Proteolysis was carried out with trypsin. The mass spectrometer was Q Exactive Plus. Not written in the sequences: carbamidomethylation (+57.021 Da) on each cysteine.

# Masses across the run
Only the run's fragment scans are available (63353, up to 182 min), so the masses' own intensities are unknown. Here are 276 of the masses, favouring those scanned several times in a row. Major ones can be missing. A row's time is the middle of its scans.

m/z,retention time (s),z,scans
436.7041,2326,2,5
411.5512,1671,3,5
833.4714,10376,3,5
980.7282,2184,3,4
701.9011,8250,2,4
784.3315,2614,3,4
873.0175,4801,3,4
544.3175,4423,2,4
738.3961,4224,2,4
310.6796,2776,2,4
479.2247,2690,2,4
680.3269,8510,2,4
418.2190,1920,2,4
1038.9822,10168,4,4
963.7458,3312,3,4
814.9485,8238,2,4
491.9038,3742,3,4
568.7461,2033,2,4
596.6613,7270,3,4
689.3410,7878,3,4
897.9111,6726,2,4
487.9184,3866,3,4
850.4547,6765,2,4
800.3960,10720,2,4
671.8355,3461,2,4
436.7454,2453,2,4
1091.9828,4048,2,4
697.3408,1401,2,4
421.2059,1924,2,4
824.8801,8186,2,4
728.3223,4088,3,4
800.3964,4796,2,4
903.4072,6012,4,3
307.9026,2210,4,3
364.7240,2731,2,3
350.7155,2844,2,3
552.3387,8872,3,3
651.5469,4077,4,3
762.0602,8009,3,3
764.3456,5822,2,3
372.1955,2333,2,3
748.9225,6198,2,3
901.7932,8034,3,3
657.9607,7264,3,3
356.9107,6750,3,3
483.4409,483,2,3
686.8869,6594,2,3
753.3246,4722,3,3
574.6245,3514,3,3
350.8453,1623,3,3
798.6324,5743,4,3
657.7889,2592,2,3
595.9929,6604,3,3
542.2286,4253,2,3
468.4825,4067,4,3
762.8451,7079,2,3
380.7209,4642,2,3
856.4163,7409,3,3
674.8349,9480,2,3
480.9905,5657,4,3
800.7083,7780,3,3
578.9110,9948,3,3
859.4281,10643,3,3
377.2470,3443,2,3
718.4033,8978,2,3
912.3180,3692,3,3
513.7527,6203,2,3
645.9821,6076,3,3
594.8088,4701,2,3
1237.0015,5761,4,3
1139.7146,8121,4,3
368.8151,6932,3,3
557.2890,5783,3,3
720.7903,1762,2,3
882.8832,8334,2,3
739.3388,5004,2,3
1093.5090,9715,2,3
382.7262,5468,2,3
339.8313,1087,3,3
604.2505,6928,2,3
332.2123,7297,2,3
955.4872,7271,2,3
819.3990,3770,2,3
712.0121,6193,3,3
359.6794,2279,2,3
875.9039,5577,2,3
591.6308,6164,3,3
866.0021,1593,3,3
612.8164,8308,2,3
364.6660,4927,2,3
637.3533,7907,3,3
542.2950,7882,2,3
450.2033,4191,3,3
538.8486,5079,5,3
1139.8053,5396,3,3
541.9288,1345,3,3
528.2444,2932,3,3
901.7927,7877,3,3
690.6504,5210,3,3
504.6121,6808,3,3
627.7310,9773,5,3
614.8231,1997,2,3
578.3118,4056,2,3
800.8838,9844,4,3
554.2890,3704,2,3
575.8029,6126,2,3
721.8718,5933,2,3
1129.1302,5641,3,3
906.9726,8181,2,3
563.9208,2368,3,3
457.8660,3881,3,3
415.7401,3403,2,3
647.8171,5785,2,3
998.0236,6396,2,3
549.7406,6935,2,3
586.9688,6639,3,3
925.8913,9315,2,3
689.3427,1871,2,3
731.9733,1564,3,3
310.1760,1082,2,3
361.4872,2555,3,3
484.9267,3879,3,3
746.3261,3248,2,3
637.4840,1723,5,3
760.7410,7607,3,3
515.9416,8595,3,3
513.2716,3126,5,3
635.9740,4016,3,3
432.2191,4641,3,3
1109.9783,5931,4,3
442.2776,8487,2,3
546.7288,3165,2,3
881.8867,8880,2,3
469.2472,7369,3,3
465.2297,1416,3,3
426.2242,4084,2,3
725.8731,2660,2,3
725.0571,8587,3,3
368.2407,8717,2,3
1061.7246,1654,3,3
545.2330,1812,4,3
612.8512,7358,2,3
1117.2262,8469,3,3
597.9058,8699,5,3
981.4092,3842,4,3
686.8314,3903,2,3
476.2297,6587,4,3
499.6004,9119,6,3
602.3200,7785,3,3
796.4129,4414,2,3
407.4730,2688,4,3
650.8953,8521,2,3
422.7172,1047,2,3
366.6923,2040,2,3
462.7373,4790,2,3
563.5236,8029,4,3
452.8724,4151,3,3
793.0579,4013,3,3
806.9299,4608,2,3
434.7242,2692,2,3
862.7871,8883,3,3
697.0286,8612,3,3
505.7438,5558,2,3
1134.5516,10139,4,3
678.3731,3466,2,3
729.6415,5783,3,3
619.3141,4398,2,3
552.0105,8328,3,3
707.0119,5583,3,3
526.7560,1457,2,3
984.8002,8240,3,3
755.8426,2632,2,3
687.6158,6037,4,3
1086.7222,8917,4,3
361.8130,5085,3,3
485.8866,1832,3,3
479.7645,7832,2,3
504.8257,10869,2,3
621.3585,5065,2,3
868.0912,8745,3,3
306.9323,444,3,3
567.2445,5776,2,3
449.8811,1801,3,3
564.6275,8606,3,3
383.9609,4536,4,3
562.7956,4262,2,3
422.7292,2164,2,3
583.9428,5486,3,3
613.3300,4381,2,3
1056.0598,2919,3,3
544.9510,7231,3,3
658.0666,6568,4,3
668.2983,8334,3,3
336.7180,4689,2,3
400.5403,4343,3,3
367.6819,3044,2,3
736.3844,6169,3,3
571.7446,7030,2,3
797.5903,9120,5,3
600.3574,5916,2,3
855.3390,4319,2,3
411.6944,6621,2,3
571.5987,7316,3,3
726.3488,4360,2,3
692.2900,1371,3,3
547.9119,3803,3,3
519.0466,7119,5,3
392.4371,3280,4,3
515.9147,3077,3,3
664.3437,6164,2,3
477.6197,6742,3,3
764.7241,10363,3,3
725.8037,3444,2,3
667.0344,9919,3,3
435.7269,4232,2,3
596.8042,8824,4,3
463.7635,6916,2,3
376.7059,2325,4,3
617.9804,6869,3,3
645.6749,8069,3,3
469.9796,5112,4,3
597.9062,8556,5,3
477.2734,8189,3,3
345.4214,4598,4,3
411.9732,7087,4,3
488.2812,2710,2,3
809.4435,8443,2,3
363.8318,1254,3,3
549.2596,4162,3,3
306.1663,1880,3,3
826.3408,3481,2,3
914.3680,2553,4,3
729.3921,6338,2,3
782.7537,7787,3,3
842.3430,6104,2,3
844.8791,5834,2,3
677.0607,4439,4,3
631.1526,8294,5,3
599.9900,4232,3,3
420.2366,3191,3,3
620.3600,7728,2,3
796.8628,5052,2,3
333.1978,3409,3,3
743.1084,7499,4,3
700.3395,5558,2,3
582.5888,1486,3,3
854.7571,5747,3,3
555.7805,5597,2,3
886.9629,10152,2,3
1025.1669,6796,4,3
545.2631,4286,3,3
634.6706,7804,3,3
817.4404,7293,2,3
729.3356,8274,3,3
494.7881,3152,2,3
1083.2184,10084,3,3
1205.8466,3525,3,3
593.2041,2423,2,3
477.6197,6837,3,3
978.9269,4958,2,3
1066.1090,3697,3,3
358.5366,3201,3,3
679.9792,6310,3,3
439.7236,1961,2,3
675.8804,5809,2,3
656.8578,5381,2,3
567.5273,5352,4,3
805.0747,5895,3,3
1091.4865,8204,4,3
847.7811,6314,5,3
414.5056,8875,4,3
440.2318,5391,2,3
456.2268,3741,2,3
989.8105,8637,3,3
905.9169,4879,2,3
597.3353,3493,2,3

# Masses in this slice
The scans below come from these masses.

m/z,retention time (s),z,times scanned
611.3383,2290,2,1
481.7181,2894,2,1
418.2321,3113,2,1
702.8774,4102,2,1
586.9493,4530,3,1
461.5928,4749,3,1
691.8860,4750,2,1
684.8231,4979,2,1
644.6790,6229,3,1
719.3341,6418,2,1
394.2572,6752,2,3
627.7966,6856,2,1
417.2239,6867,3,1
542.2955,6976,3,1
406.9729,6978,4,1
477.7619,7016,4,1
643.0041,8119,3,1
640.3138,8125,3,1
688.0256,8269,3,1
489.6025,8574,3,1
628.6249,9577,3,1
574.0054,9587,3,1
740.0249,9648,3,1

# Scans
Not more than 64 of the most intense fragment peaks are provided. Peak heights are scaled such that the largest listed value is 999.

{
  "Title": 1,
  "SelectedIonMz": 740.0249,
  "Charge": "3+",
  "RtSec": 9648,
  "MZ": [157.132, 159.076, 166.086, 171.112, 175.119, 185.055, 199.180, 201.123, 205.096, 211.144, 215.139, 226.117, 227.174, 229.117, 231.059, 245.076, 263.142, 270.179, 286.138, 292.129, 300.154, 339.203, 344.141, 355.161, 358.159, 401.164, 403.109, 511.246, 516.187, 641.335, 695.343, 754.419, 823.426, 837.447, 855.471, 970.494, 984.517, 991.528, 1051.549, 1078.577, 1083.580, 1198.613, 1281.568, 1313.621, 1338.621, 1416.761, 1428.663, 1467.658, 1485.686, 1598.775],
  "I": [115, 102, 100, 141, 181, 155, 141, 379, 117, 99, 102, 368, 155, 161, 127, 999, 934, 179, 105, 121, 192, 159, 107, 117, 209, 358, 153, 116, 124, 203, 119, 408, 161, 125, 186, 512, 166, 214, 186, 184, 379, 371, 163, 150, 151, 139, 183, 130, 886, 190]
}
Assignment: FGSVLHLTDLDDDGLDEIIM
Estimated probability: 99%
Next best: none
Peaks accounted for:
- 263.142: y2
- 205.096: b2
- 292.129: b3
- 641.335: b6
- 754.419: b7
- 855.471: b8
- 970.494: b9
- 1083.580: b10
- 1198.613: b11
- 1313.621: b12
- 1428.663: b13
- 1485.686: b14
- 1598.775: b15
- 837.447: b8-H2O
- 1467.658: b14-H2O
- 171.112: int. GL
- 199.180: int. II-CO
- 201.123: int. DL-CO
- 215.139: int. LT
- 227.174: int. II
- 229.117: int. DL
- 231.059: int. DD
- 245.076: int. DE
- 286.138: int. DGL
- 358.159: int. LDE
- 401.164: int. DDGL
- 403.109: int. DDDG

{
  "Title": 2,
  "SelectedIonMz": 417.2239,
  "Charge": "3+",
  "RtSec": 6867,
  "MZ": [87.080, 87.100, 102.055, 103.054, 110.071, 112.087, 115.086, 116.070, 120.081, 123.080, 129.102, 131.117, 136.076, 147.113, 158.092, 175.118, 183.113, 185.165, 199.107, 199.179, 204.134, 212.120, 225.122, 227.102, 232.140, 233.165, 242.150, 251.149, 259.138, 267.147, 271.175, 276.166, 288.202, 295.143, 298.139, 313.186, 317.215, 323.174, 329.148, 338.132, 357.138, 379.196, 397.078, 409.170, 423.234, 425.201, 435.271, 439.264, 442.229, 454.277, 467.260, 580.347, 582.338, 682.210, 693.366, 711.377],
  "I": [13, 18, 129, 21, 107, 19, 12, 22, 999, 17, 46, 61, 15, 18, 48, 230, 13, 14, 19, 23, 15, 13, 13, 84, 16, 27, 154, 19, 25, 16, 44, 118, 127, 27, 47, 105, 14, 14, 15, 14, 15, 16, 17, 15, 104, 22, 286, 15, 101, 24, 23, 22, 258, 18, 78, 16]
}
Assignment: LQAEPEFFIR
Estimated probability: 99%
Next best: none
Peaks accounted for:
- 175.118: y1
- 288.202: y2
- 435.271: y3
- 582.338: y4
- 711.377: y5
- 242.150: b2
- 313.186: b3
- 442.229: b4
- 158.092: y1-NH3
- 271.175: y2-NH3
- 693.366: y5-H2O
- 225.122: b2-NH3
- 425.201: b4-NH3
- 199.107: int. EP-CO
- 227.102: int. EP
- 267.147: int. FF-CO
- 295.143: int. FF
- 298.139: int. AEP
- 102.055: imm. E
- 112.087: imm. R-NH3
- 120.081: imm. F

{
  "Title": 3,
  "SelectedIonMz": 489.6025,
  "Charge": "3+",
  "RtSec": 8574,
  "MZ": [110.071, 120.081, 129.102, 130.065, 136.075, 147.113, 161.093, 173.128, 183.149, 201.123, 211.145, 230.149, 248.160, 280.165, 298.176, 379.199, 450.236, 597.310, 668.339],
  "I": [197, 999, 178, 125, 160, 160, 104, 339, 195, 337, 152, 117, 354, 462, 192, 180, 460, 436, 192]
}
Assignment: LSPLSISTAFAMTK
Estimated probability: 99%
Next best: none
Peaks accounted for:
- 147.113: y1
- 248.160: y2
- 379.199: y3
- 450.236: y4
- 597.310: y5
- 668.339: y6
- 201.123: b2
- 298.176: b3
- 129.102: y1-H2O
- 230.149: y2-H2O
- 280.165: b3-H2O
- 173.128: a2
- 183.149: int. PL-CO
- 211.145: int. PL
- 120.081: imm. F

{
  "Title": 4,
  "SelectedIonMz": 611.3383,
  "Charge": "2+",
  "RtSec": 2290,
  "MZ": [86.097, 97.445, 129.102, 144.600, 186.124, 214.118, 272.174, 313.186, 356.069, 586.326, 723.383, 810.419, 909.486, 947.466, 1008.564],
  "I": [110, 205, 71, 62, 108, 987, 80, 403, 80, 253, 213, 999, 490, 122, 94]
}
Assignment: VNVVSHNVTPR
Estimated probability: 99%
Next best: none
Peaks accounted for:
- 272.174: y2
- 586.326: y5
- 723.383: y6
- 810.419: y7
- 909.486: y8
- 1008.564: y9
- 214.118: b2
- 313.186: b3
- 186.124: a2

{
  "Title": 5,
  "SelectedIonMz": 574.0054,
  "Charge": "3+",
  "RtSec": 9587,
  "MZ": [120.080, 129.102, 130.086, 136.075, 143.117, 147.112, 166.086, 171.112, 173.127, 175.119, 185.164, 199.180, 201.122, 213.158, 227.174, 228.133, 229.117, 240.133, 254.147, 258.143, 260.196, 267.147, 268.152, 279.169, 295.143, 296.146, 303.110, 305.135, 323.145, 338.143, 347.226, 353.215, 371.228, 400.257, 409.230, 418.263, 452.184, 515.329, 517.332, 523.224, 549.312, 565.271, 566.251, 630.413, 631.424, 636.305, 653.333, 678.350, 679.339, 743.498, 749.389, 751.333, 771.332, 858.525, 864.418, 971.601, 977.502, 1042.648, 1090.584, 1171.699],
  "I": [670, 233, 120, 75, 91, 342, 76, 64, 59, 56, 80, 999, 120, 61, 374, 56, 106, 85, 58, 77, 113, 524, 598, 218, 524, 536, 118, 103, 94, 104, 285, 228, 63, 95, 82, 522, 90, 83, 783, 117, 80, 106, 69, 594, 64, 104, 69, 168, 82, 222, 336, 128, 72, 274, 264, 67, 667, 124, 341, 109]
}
Assignment: ILNAHEALDLLVASIK
Estimated probability: 99%
Next best: none
Peaks accounted for:
- 147.112: y1
- 260.196: y2
- 347.226: y3
- 418.263: y4
- 517.332: y5
- 630.413: y6
- 743.498: y7
- 858.525: y8
- 971.601: y9
- 1042.648: y10
- 227.174: b2
- 549.312: b5
- 678.350: b6
- 749.389: b7
- 977.502: b9
- 1090.584: b10
- 129.102: y1-H2O
- 130.086: y1-NH3
- 400.257: y4-H2O
- 201.122: y4-NH3++
- 199.180: a2
- 143.117: int. VA-CO
- 171.112: int. VA
- 185.164: int. LV-CO
- 213.158: int. LV
- 228.133: int. LN
- 229.117: int. LD
- 240.133: int. VAS-H2O
- 258.143: int. VAS
- 323.145: int. NAH
- 338.143: int. AHE
- 371.228: int. LVAS
- 452.184: int. NAHE

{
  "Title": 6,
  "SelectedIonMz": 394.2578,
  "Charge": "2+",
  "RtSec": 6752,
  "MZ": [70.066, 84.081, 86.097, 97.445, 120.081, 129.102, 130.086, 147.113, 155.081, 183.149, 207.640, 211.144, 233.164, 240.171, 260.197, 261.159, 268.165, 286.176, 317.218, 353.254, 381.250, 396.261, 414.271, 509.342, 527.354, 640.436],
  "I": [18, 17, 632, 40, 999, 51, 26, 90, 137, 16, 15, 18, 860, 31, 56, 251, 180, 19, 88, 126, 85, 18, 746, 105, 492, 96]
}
Assignment: FIIPGIK
Estimated probability: 99%
Next best: none
Peaks accounted for:
- 147.113: y1
- 260.197: y2
- 317.218: y3
- 414.271: y4
- 207.640: y4++
- 527.354: y5
- 640.436: y6
- 261.159: b2
- 129.102: y1-H2O
- 130.086: y1-NH3
- 396.261: y4-H2O
- 233.164: a2
- 155.081: int. PG
- 183.149: int. IP-CO
- 211.144: int. IP
- 268.165: int. IPG
- 381.250: int. IIPG
- 70.066: imm. P
- 84.081: imm. K-NH3
- 86.097: imm. L/I
- 120.081: imm. F

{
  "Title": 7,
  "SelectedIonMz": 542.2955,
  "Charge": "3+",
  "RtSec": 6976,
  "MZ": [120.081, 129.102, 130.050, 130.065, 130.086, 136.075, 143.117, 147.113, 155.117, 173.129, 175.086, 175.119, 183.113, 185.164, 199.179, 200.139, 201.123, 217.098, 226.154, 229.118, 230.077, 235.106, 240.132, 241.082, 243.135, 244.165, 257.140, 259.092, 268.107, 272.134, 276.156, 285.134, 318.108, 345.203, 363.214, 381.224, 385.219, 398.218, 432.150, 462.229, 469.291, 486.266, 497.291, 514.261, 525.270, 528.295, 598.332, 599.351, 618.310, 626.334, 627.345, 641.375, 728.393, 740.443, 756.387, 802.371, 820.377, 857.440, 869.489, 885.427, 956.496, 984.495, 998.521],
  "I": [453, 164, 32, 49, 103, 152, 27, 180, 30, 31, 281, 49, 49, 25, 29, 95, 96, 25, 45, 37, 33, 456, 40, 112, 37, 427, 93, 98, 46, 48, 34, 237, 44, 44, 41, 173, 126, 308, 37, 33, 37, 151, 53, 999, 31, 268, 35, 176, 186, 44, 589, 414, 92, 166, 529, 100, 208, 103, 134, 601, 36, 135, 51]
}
Assignment: RDLEIEEVLFHPK
Estimated probability: 99%
Next best: none
Peaks accounted for:
- 147.113: y1
- 244.165: y2
- 381.224: y3
- 528.295: y4
- 641.375: y5
- 740.443: y6
- 869.489: y7
- 998.521: y8
- 272.134: b2
- 385.219: b3
- 514.261: b4
- 627.345: b5
- 756.387: b6
- 885.427: b7
- 984.495: b8
- 129.102: y1-H2O
- 130.086: y1-NH3
- 226.154: y2-H2O
- 363.214: y3-H2O
- 486.266: a4
- 599.351: a5
- 728.393: a6
- 857.440: a7
- 956.496: a8
- 201.123: int. DL-CO
- 229.118: int. DL
- 241.082: int. EE-H2O
- 243.135: int. LE
- 257.140: int. FH-CO
- 259.092: int. EE
- 285.134: int. FH
- 398.218: int. LFH
- 120.081: imm. F

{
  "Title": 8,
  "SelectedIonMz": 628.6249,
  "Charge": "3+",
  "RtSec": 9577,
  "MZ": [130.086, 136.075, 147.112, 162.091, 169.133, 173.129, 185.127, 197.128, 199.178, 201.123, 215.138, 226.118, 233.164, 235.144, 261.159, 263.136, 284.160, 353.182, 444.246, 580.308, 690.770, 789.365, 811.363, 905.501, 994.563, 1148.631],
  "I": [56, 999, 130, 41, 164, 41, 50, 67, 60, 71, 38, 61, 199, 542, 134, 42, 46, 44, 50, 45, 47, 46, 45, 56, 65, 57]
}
Assignment: none found

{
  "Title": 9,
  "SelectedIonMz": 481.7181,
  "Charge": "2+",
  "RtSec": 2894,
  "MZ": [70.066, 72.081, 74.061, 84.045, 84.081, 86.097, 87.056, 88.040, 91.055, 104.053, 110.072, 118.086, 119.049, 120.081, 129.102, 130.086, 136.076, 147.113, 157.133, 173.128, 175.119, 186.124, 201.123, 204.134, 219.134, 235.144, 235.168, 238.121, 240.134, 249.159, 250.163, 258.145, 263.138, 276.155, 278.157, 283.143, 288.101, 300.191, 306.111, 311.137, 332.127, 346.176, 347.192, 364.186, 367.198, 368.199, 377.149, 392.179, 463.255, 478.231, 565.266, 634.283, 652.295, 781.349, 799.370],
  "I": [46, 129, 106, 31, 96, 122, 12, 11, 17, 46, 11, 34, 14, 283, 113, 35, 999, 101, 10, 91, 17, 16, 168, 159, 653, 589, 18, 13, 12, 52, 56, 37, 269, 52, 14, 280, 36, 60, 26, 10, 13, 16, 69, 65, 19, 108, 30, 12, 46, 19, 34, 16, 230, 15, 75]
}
Assignment: YFSSMAEK
Estimated probability: 99%
Next best: none
Peaks accounted for:
- 147.113: y1
- 276.155: y2
- 347.192: y3
- 478.231: y4
- 565.266: y5
- 652.295: y6
- 799.370: y7
- 311.137: b2
- 129.102: y1-H2O
- 130.086: y1-NH3
- 258.145: y2-H2O
- 634.283: y6-H2O
- 781.349: y7-H2O
- 283.143: a2
- 288.101: int. SSM-H2O
- 306.111: int. SSM
- 332.127: int. MAE
- 377.149: int. SSMA
- 84.045: imm. E-H2O
- 84.081: imm. K-NH3
- 104.053: imm. M
- 120.081: imm. F
- 136.076: imm. Y

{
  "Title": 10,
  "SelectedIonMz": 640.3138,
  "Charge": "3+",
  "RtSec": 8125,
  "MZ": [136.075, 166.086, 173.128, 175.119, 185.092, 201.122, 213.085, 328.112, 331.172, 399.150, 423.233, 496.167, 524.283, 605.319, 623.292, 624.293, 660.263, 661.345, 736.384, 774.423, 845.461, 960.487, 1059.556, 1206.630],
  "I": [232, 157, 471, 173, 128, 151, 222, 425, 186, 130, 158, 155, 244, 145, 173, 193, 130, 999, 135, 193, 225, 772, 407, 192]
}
Assignment: LSPDDANFVDAIHTFTR
Estimated probability: 99%
Next best: none
Peaks accounted for:
- 175.119: y1
- 423.233: y3
- 524.283: y4
- 661.345: y5
- 331.172: y5++
- 774.423: y6
- 845.461: y7
- 960.487: y8
- 1059.556: y9
- 1206.630: y10
- 201.122: b2
- 173.128: a2
- 185.092: int. SP
- 213.085: int. PD
- 328.112: int. PDD
- 399.150: int. PDDA
- 660.263: int. PDDANF

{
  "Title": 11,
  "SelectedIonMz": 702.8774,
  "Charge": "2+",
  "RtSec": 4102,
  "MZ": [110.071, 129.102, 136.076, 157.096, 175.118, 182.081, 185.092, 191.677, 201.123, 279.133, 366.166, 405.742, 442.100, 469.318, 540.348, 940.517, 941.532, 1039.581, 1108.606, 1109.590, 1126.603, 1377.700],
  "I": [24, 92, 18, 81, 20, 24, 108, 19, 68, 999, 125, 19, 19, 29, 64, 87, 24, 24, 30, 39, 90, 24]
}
Assignment: KLQVATANNVSPY
Estimated probability: 99%
Next best: none
Peaks accounted for:
- 182.081: y1
- 279.133: y2
- 366.166: y3
- 469.318: b4
- 540.348: b5
- 940.517: b9
- 1039.581: b10
- 1126.603: b11
- 1108.606: b11-H2O
- 1109.590: b11-NH3
- 157.096: int. SP-CO
- 185.092: int. SP
- 136.076: imm. Y

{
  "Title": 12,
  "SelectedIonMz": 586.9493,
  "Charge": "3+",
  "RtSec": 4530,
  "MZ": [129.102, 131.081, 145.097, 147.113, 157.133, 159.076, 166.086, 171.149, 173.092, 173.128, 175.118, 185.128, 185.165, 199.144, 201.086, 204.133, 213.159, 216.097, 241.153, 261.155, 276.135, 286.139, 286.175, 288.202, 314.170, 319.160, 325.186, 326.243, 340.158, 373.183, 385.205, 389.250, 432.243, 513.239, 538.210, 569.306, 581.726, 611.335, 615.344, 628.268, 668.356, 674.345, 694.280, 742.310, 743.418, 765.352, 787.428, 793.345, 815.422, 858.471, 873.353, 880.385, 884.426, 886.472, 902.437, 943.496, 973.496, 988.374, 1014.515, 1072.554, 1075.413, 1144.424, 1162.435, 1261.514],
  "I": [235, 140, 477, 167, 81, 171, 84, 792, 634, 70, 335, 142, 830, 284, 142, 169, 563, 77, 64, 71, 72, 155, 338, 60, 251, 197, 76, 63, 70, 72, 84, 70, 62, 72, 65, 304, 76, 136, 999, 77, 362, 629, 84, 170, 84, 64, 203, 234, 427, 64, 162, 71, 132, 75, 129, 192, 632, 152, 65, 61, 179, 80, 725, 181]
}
Assignment: TAIVLVSSDMNDHDGGK
Estimated probability: 99%
Next best: none
Peaks accounted for:
- 147.113: y1
- 204.133: y2
- 261.155: y3
- 131.081: y3++
- 513.239: y5
- 628.268: y6
- 742.310: y7
- 873.353: y8
- 988.374: y9
- 1075.413: y10
- 538.210: y10++
- 1162.435: y11
- 581.726: y11++
- 1261.514: y12
- 173.092: b2
- 286.175: b3
- 886.472: b9
- 129.102: y1-H2O
- 1144.424: y11-H2O
- 145.097: a2
- 326.243: int. IVL

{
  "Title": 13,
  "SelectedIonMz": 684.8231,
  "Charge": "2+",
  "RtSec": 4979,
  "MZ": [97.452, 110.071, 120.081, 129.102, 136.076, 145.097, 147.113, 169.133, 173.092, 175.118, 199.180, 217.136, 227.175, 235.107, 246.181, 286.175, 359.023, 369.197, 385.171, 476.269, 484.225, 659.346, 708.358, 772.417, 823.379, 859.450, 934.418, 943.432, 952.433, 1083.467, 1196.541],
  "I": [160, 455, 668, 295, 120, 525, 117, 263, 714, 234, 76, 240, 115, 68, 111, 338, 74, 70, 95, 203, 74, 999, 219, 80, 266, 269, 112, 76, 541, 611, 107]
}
Assignment: TALMEDTMTEVK
Estimated probability: 99%
Next best: none
Peaks accounted for:
- 147.113: y1
- 246.181: y2
- 476.269: y4
- 708.358: y6
- 823.379: y7
- 952.433: y8
- 1083.467: y9
- 1196.541: y10
- 173.092: b2
- 286.175: b3
- 129.102: y1-H2O
- 934.418: y8-H2O
- 145.097: a2

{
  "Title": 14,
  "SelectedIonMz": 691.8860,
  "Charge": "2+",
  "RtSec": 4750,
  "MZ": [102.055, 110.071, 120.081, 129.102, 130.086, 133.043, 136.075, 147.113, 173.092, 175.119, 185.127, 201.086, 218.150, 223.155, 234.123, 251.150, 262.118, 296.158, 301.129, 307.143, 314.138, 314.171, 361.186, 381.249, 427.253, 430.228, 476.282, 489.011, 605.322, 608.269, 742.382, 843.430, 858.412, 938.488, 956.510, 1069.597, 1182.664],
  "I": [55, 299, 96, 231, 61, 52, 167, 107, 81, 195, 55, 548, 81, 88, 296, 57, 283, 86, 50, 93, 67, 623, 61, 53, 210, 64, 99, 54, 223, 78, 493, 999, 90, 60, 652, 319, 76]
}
Assignment: EALLLTHETSIR
Estimated probability: 99%
Next best: none
Peaks accounted for:
- 175.119: y1
- 476.282: y4
- 605.322: y5
- 742.382: y6
- 843.430: y7
- 956.510: y8
- 1069.597: y9
- 201.086: b2
- 314.171: b3
- 427.253: b4
- 296.158: b3-H2O
- 102.055: a1
- 173.092: a2
- 185.127: int. AL
- 110.071: imm. H

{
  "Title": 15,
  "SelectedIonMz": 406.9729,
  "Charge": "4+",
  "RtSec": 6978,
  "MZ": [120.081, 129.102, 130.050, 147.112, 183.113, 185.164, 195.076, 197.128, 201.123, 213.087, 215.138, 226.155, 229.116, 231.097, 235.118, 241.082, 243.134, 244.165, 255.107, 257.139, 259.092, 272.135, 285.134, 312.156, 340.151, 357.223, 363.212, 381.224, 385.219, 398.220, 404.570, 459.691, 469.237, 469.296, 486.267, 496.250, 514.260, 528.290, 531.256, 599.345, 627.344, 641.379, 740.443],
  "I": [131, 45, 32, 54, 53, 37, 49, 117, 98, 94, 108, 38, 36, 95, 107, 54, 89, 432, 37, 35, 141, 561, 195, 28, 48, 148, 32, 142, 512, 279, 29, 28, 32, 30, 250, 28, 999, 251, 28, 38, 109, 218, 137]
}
The same neutral mass as scan 7, at another charge and at about the same time. Recurring here: scan 7's b4, b5, y1, y2, y3, y4, y5 and y6.
Assignment: RDLEIEEVLFHPK
Estimated probability: 99%
Next best: none
Peaks accounted for:
- 147.112: y1
- 244.165: y2
- 381.224: y3
- 528.290: y4
- 641.379: y5
- 740.443: y6
- 272.135: b2
- 385.219: b3
- 514.260: b4
- 627.344: b5
- 129.102: y1-H2O
- 226.155: y2-H2O
- 363.212: y3-H2O
- 255.107: b2-NH3
- 496.250: b4-H2O
- 357.223: a3
- 486.267: a4
- 599.345: a5
- 201.123: int. DL-CO
- 215.138: int. LE-CO
- 229.116: int. DL
- 231.097: int. EE-CO
- 235.118: int. HP
- 241.082: int. EE-H2O
- 243.134: int. LE
- 257.139: int. FH-CO
- 259.092: int. EE
- 285.134: int. FH
- 398.220: int. LFH
- 120.081: imm. F

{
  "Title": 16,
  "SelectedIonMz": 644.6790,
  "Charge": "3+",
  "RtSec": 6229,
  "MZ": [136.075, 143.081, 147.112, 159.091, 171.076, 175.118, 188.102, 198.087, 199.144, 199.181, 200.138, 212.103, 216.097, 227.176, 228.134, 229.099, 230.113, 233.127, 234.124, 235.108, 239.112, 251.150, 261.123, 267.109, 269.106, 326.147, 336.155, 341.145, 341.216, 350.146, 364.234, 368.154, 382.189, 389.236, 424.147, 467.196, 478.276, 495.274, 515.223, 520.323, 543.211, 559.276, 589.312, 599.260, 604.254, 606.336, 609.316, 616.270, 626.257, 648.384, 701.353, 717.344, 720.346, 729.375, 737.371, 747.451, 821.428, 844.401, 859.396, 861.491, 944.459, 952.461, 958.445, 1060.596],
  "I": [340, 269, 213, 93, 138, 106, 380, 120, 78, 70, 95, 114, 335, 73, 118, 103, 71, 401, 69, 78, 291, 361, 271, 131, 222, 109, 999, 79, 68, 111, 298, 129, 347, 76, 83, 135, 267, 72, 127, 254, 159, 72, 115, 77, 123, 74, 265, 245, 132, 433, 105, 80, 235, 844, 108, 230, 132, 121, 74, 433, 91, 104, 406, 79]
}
Assignment: LHLGVQVNINDPNELEK
Estimated probability: 99%
Next best: none
Peaks accounted for:
- 147.112: y1
- 389.236: y3
- 729.375: y6
- 844.401: y7
- 958.445: y8
- 251.150: b2
- 364.234: b3
- 520.323: b5
- 648.384: b6
- 747.451: b7
- 861.491: b8
- 341.145: int. PNE

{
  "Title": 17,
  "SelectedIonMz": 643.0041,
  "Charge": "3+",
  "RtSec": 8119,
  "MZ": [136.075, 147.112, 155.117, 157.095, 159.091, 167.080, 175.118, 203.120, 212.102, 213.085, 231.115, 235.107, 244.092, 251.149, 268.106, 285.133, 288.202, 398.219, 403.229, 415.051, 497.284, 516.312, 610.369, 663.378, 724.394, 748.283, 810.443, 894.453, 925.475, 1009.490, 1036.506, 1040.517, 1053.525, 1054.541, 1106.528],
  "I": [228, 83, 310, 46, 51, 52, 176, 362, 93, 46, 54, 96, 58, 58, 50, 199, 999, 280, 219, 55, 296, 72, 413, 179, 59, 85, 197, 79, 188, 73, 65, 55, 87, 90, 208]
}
Assignment: FHLVIPNPDNYEEIVK
Estimated probability: 99%
Next best: none
Peaks accounted for:
- 147.112: y1
- 894.453: y7
- 1009.490: y8
- 1106.528: y9
- 285.133: b2
- 398.219: b3
- 497.284: b4
- 610.369: b5
- 136.075: imm. Y

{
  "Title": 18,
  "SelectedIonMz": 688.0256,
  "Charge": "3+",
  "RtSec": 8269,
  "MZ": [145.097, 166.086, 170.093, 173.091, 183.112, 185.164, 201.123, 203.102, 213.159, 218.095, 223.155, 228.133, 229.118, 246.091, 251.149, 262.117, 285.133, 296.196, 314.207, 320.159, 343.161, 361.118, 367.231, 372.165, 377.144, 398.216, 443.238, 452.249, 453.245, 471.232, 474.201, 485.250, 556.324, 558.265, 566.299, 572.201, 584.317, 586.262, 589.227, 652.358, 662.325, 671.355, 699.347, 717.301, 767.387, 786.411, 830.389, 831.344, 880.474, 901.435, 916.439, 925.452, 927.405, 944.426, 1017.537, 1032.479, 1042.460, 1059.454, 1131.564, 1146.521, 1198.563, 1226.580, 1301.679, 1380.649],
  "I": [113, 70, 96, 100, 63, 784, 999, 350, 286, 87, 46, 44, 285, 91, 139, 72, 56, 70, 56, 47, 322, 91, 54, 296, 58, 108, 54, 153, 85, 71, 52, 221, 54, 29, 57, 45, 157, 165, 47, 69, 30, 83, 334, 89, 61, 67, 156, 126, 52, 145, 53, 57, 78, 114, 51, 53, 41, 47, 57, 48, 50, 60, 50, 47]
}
Assignment: VITAFNDGLNHLDSLKGTF
Estimated probability: 99%
Next best: none
Peaks accounted for:
- 166.086: y1
- 452.249: y4
- 652.358: y6
- 767.387: y7
- 880.474: y8
- 1017.537: y9
- 1131.564: y10
- 566.299: y10++
- 1301.679: y12
- 925.452: y17++
- 213.159: b2
- 314.207: b3
- 916.439: y17-H2O++
- 296.196: b3-H2O
- 367.231: b4-H2O
- 185.164: a2
- 320.159: int. TAF
- 377.144: int. FND

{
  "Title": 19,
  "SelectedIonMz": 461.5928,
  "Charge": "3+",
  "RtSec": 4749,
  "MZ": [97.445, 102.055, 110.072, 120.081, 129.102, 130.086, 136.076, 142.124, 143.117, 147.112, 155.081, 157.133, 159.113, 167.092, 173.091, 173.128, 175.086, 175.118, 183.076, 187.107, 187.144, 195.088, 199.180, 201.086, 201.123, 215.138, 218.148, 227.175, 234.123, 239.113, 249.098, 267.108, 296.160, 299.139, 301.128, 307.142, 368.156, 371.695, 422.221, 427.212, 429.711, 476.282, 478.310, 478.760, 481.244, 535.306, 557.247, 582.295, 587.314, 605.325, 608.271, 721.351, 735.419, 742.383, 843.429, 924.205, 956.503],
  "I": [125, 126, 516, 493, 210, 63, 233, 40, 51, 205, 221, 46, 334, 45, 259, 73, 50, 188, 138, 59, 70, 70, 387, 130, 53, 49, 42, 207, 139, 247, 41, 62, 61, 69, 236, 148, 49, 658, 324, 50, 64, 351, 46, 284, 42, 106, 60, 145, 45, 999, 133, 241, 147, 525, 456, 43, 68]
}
The same neutral mass as scan 14, at another charge and at about the same time. Recurring here: scan 14's b2, y1, y4, y5, y6 and y7.
Assignment: EALLLTHETSIR
Estimated probability: 99%
Next best: none
Peaks accounted for:
- 175.118: y1
- 476.282: y4
- 605.325: y5
- 742.383: y6
- 371.695: y6++
- 843.429: y7
- 422.221: y7++
- 478.760: y8++
- 535.306: y9++
- 201.086: b2
- 587.314: y5-H2O
- 183.076: b2-H2O
- 296.160: b3-H2O
- 102.055: a1
- 173.091: a2
- 173.128: int. SI-CO
- 187.144: int. LT-CO
- 199.180: int. LL-CO
- 201.123: int. SI
- 215.138: int. LT
- 227.175: int. LL
- 239.113: int. TH
- 249.098: int. HE-H2O
- 267.108: int. HE
- 368.156: int. THE
- 110.072: imm. H

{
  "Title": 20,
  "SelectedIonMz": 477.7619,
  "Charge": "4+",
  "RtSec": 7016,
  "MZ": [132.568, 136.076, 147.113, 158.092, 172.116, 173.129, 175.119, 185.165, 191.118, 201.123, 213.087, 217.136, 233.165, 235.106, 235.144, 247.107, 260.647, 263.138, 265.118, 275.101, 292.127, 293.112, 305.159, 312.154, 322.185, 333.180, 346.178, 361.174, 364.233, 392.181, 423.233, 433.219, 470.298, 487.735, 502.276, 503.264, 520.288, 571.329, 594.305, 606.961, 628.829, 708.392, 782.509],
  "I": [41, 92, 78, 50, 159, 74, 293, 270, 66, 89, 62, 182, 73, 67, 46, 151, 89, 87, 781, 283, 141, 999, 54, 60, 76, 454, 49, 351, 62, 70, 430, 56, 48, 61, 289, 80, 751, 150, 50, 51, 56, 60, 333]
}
Assignment: DPVHTVSHTVISLPTFR selected as M+2
Estimated probability: 90%
Next best: none
Peaks accounted for:
- 175.119: y1
- 322.185: y2
- 423.233: y3
- 520.288: y4
- 260.647: y4++
- 213.087: b2
- 312.154: b3
- 487.735: b9++
- 158.092: y1-NH3
- 305.159: y2-NH3
- 502.276: y4-H2O
- 503.264: y4-NH3
- 346.178: int. PTF

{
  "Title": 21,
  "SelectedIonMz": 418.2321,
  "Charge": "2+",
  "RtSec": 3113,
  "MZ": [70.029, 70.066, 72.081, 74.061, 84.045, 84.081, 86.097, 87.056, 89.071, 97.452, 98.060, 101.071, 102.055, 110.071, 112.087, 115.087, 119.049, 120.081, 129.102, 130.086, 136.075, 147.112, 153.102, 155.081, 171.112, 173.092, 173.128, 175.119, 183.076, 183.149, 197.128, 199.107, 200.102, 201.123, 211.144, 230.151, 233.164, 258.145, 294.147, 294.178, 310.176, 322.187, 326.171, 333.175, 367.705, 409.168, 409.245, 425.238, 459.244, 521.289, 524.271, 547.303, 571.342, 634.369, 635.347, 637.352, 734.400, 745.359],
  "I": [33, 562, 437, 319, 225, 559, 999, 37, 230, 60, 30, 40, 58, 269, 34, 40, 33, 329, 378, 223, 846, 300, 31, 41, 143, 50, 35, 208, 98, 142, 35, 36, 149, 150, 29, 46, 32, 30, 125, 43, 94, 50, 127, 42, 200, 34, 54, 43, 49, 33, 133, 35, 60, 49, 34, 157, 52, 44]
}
Assignment: TPIDVYK
Estimated probability: 99%
Next best: none
Peaks accounted for:
- 147.112: y1
- 310.176: y2
- 409.245: y3
- 524.271: y4
- 637.352: y5
- 734.400: y6
- 367.705: y6++
- 199.107: b2
- 129.102: y1-H2O
- 130.086: y1-NH3
- 294.178: b3-H2O
- 74.061: a1
- 171.112: a2
- 183.149: int. PI-CO
- 211.144: int. PI
- 326.171: int. PID
- 425.238: int. PIDV
- 70.066: imm. P
- 72.081: imm. V
- 84.081: imm. K-NH3
- 86.097: imm. L/I
- 136.075: imm. Y

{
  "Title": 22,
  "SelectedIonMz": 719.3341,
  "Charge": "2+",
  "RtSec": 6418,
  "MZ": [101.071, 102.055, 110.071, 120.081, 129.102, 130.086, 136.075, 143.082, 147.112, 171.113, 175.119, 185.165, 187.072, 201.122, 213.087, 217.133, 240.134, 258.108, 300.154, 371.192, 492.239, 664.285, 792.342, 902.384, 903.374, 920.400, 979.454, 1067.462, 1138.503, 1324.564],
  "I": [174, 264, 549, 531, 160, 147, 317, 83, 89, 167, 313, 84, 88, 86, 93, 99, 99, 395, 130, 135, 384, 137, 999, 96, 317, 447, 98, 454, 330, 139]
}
Assignment: IGEAFQGAGDMWR
Estimated probability: 99%
Next best: none
Peaks accounted for:
- 175.119: y1
- 492.239: y3
- 664.285: y5
- 792.342: y7
- 920.400: y8
- 1067.462: y9
- 1138.503: y10
- 1324.564: y12
- 171.113: b2
- 300.154: b3
- 371.192: b4
- 902.384: y8-H2O
- 903.374: y8-NH3
- 187.072: int. GE
- 258.108: int. GEA
- 101.071: imm. Q
- 102.055: imm. E
- 120.081: imm. F

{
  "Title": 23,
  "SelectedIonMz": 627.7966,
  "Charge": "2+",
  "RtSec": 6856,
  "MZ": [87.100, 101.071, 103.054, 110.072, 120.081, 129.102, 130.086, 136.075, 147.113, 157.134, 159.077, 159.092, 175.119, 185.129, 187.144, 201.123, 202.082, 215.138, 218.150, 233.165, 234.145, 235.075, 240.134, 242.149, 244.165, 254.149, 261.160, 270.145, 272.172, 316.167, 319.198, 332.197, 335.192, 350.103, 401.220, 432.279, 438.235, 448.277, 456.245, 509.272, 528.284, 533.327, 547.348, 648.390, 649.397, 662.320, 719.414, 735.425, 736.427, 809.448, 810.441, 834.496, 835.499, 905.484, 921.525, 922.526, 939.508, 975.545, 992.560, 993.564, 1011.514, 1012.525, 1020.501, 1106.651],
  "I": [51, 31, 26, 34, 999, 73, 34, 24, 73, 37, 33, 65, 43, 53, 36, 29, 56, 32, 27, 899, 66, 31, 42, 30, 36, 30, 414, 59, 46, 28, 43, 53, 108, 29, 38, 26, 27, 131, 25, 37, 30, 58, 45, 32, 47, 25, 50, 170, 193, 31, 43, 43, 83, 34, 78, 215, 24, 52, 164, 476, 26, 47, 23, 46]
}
Assignment: M[Oxidation]SDWWTLTAK
Estimated probability: 90%
Next best: none
Peaks accounted for:
- 147.113: y1
- 218.150: y2
- 319.198: y3
- 432.279: y4
- 533.327: y5
- 719.414: y6
- 905.484: y7
- 1020.501: y8
- 235.075: b2
- 350.103: b3
- 129.102: y1-H2O
- 130.086: y1-NH3
- 201.123: y2-NH3
- 159.092: imm. W

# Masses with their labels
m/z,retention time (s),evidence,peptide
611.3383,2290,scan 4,VNVVSHNVTPR
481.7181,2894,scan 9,YFSSMAEK
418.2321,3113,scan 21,TPIDVYK
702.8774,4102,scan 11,KLQVATANNVSPY
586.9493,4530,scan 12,TAIVLVSSDMNDHDGGK
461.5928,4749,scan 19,EALLLTHETSIR
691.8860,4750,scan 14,EALLLTHETSIR
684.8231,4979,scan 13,TALMEDTMTEVK
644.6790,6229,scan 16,LHLGVQVNINDPNELEK
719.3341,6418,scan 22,IGEAFQGAGDMWR
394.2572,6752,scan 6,FIIPGIK
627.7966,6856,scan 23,M[Oxidation]SDWWTLTAK
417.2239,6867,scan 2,LQAEPEFFIR
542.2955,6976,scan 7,RDLEIEEVLFHPK
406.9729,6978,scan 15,RDLEIEEVLFHPK
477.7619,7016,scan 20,DPVHTVSHTVISLPTFR selected as M+2
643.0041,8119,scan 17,FHLVIPNPDNYEEIVK
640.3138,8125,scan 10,LSPDDANFVDAIHTFTR
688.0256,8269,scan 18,VITAFNDGLNHLDSLKGTF
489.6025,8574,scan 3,LSPLSISTAFAMTK
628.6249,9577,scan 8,unknown
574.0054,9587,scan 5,ILNAHEALDLLVASIK
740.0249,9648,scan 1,FGSVLHLTDLDDDGLDEIIM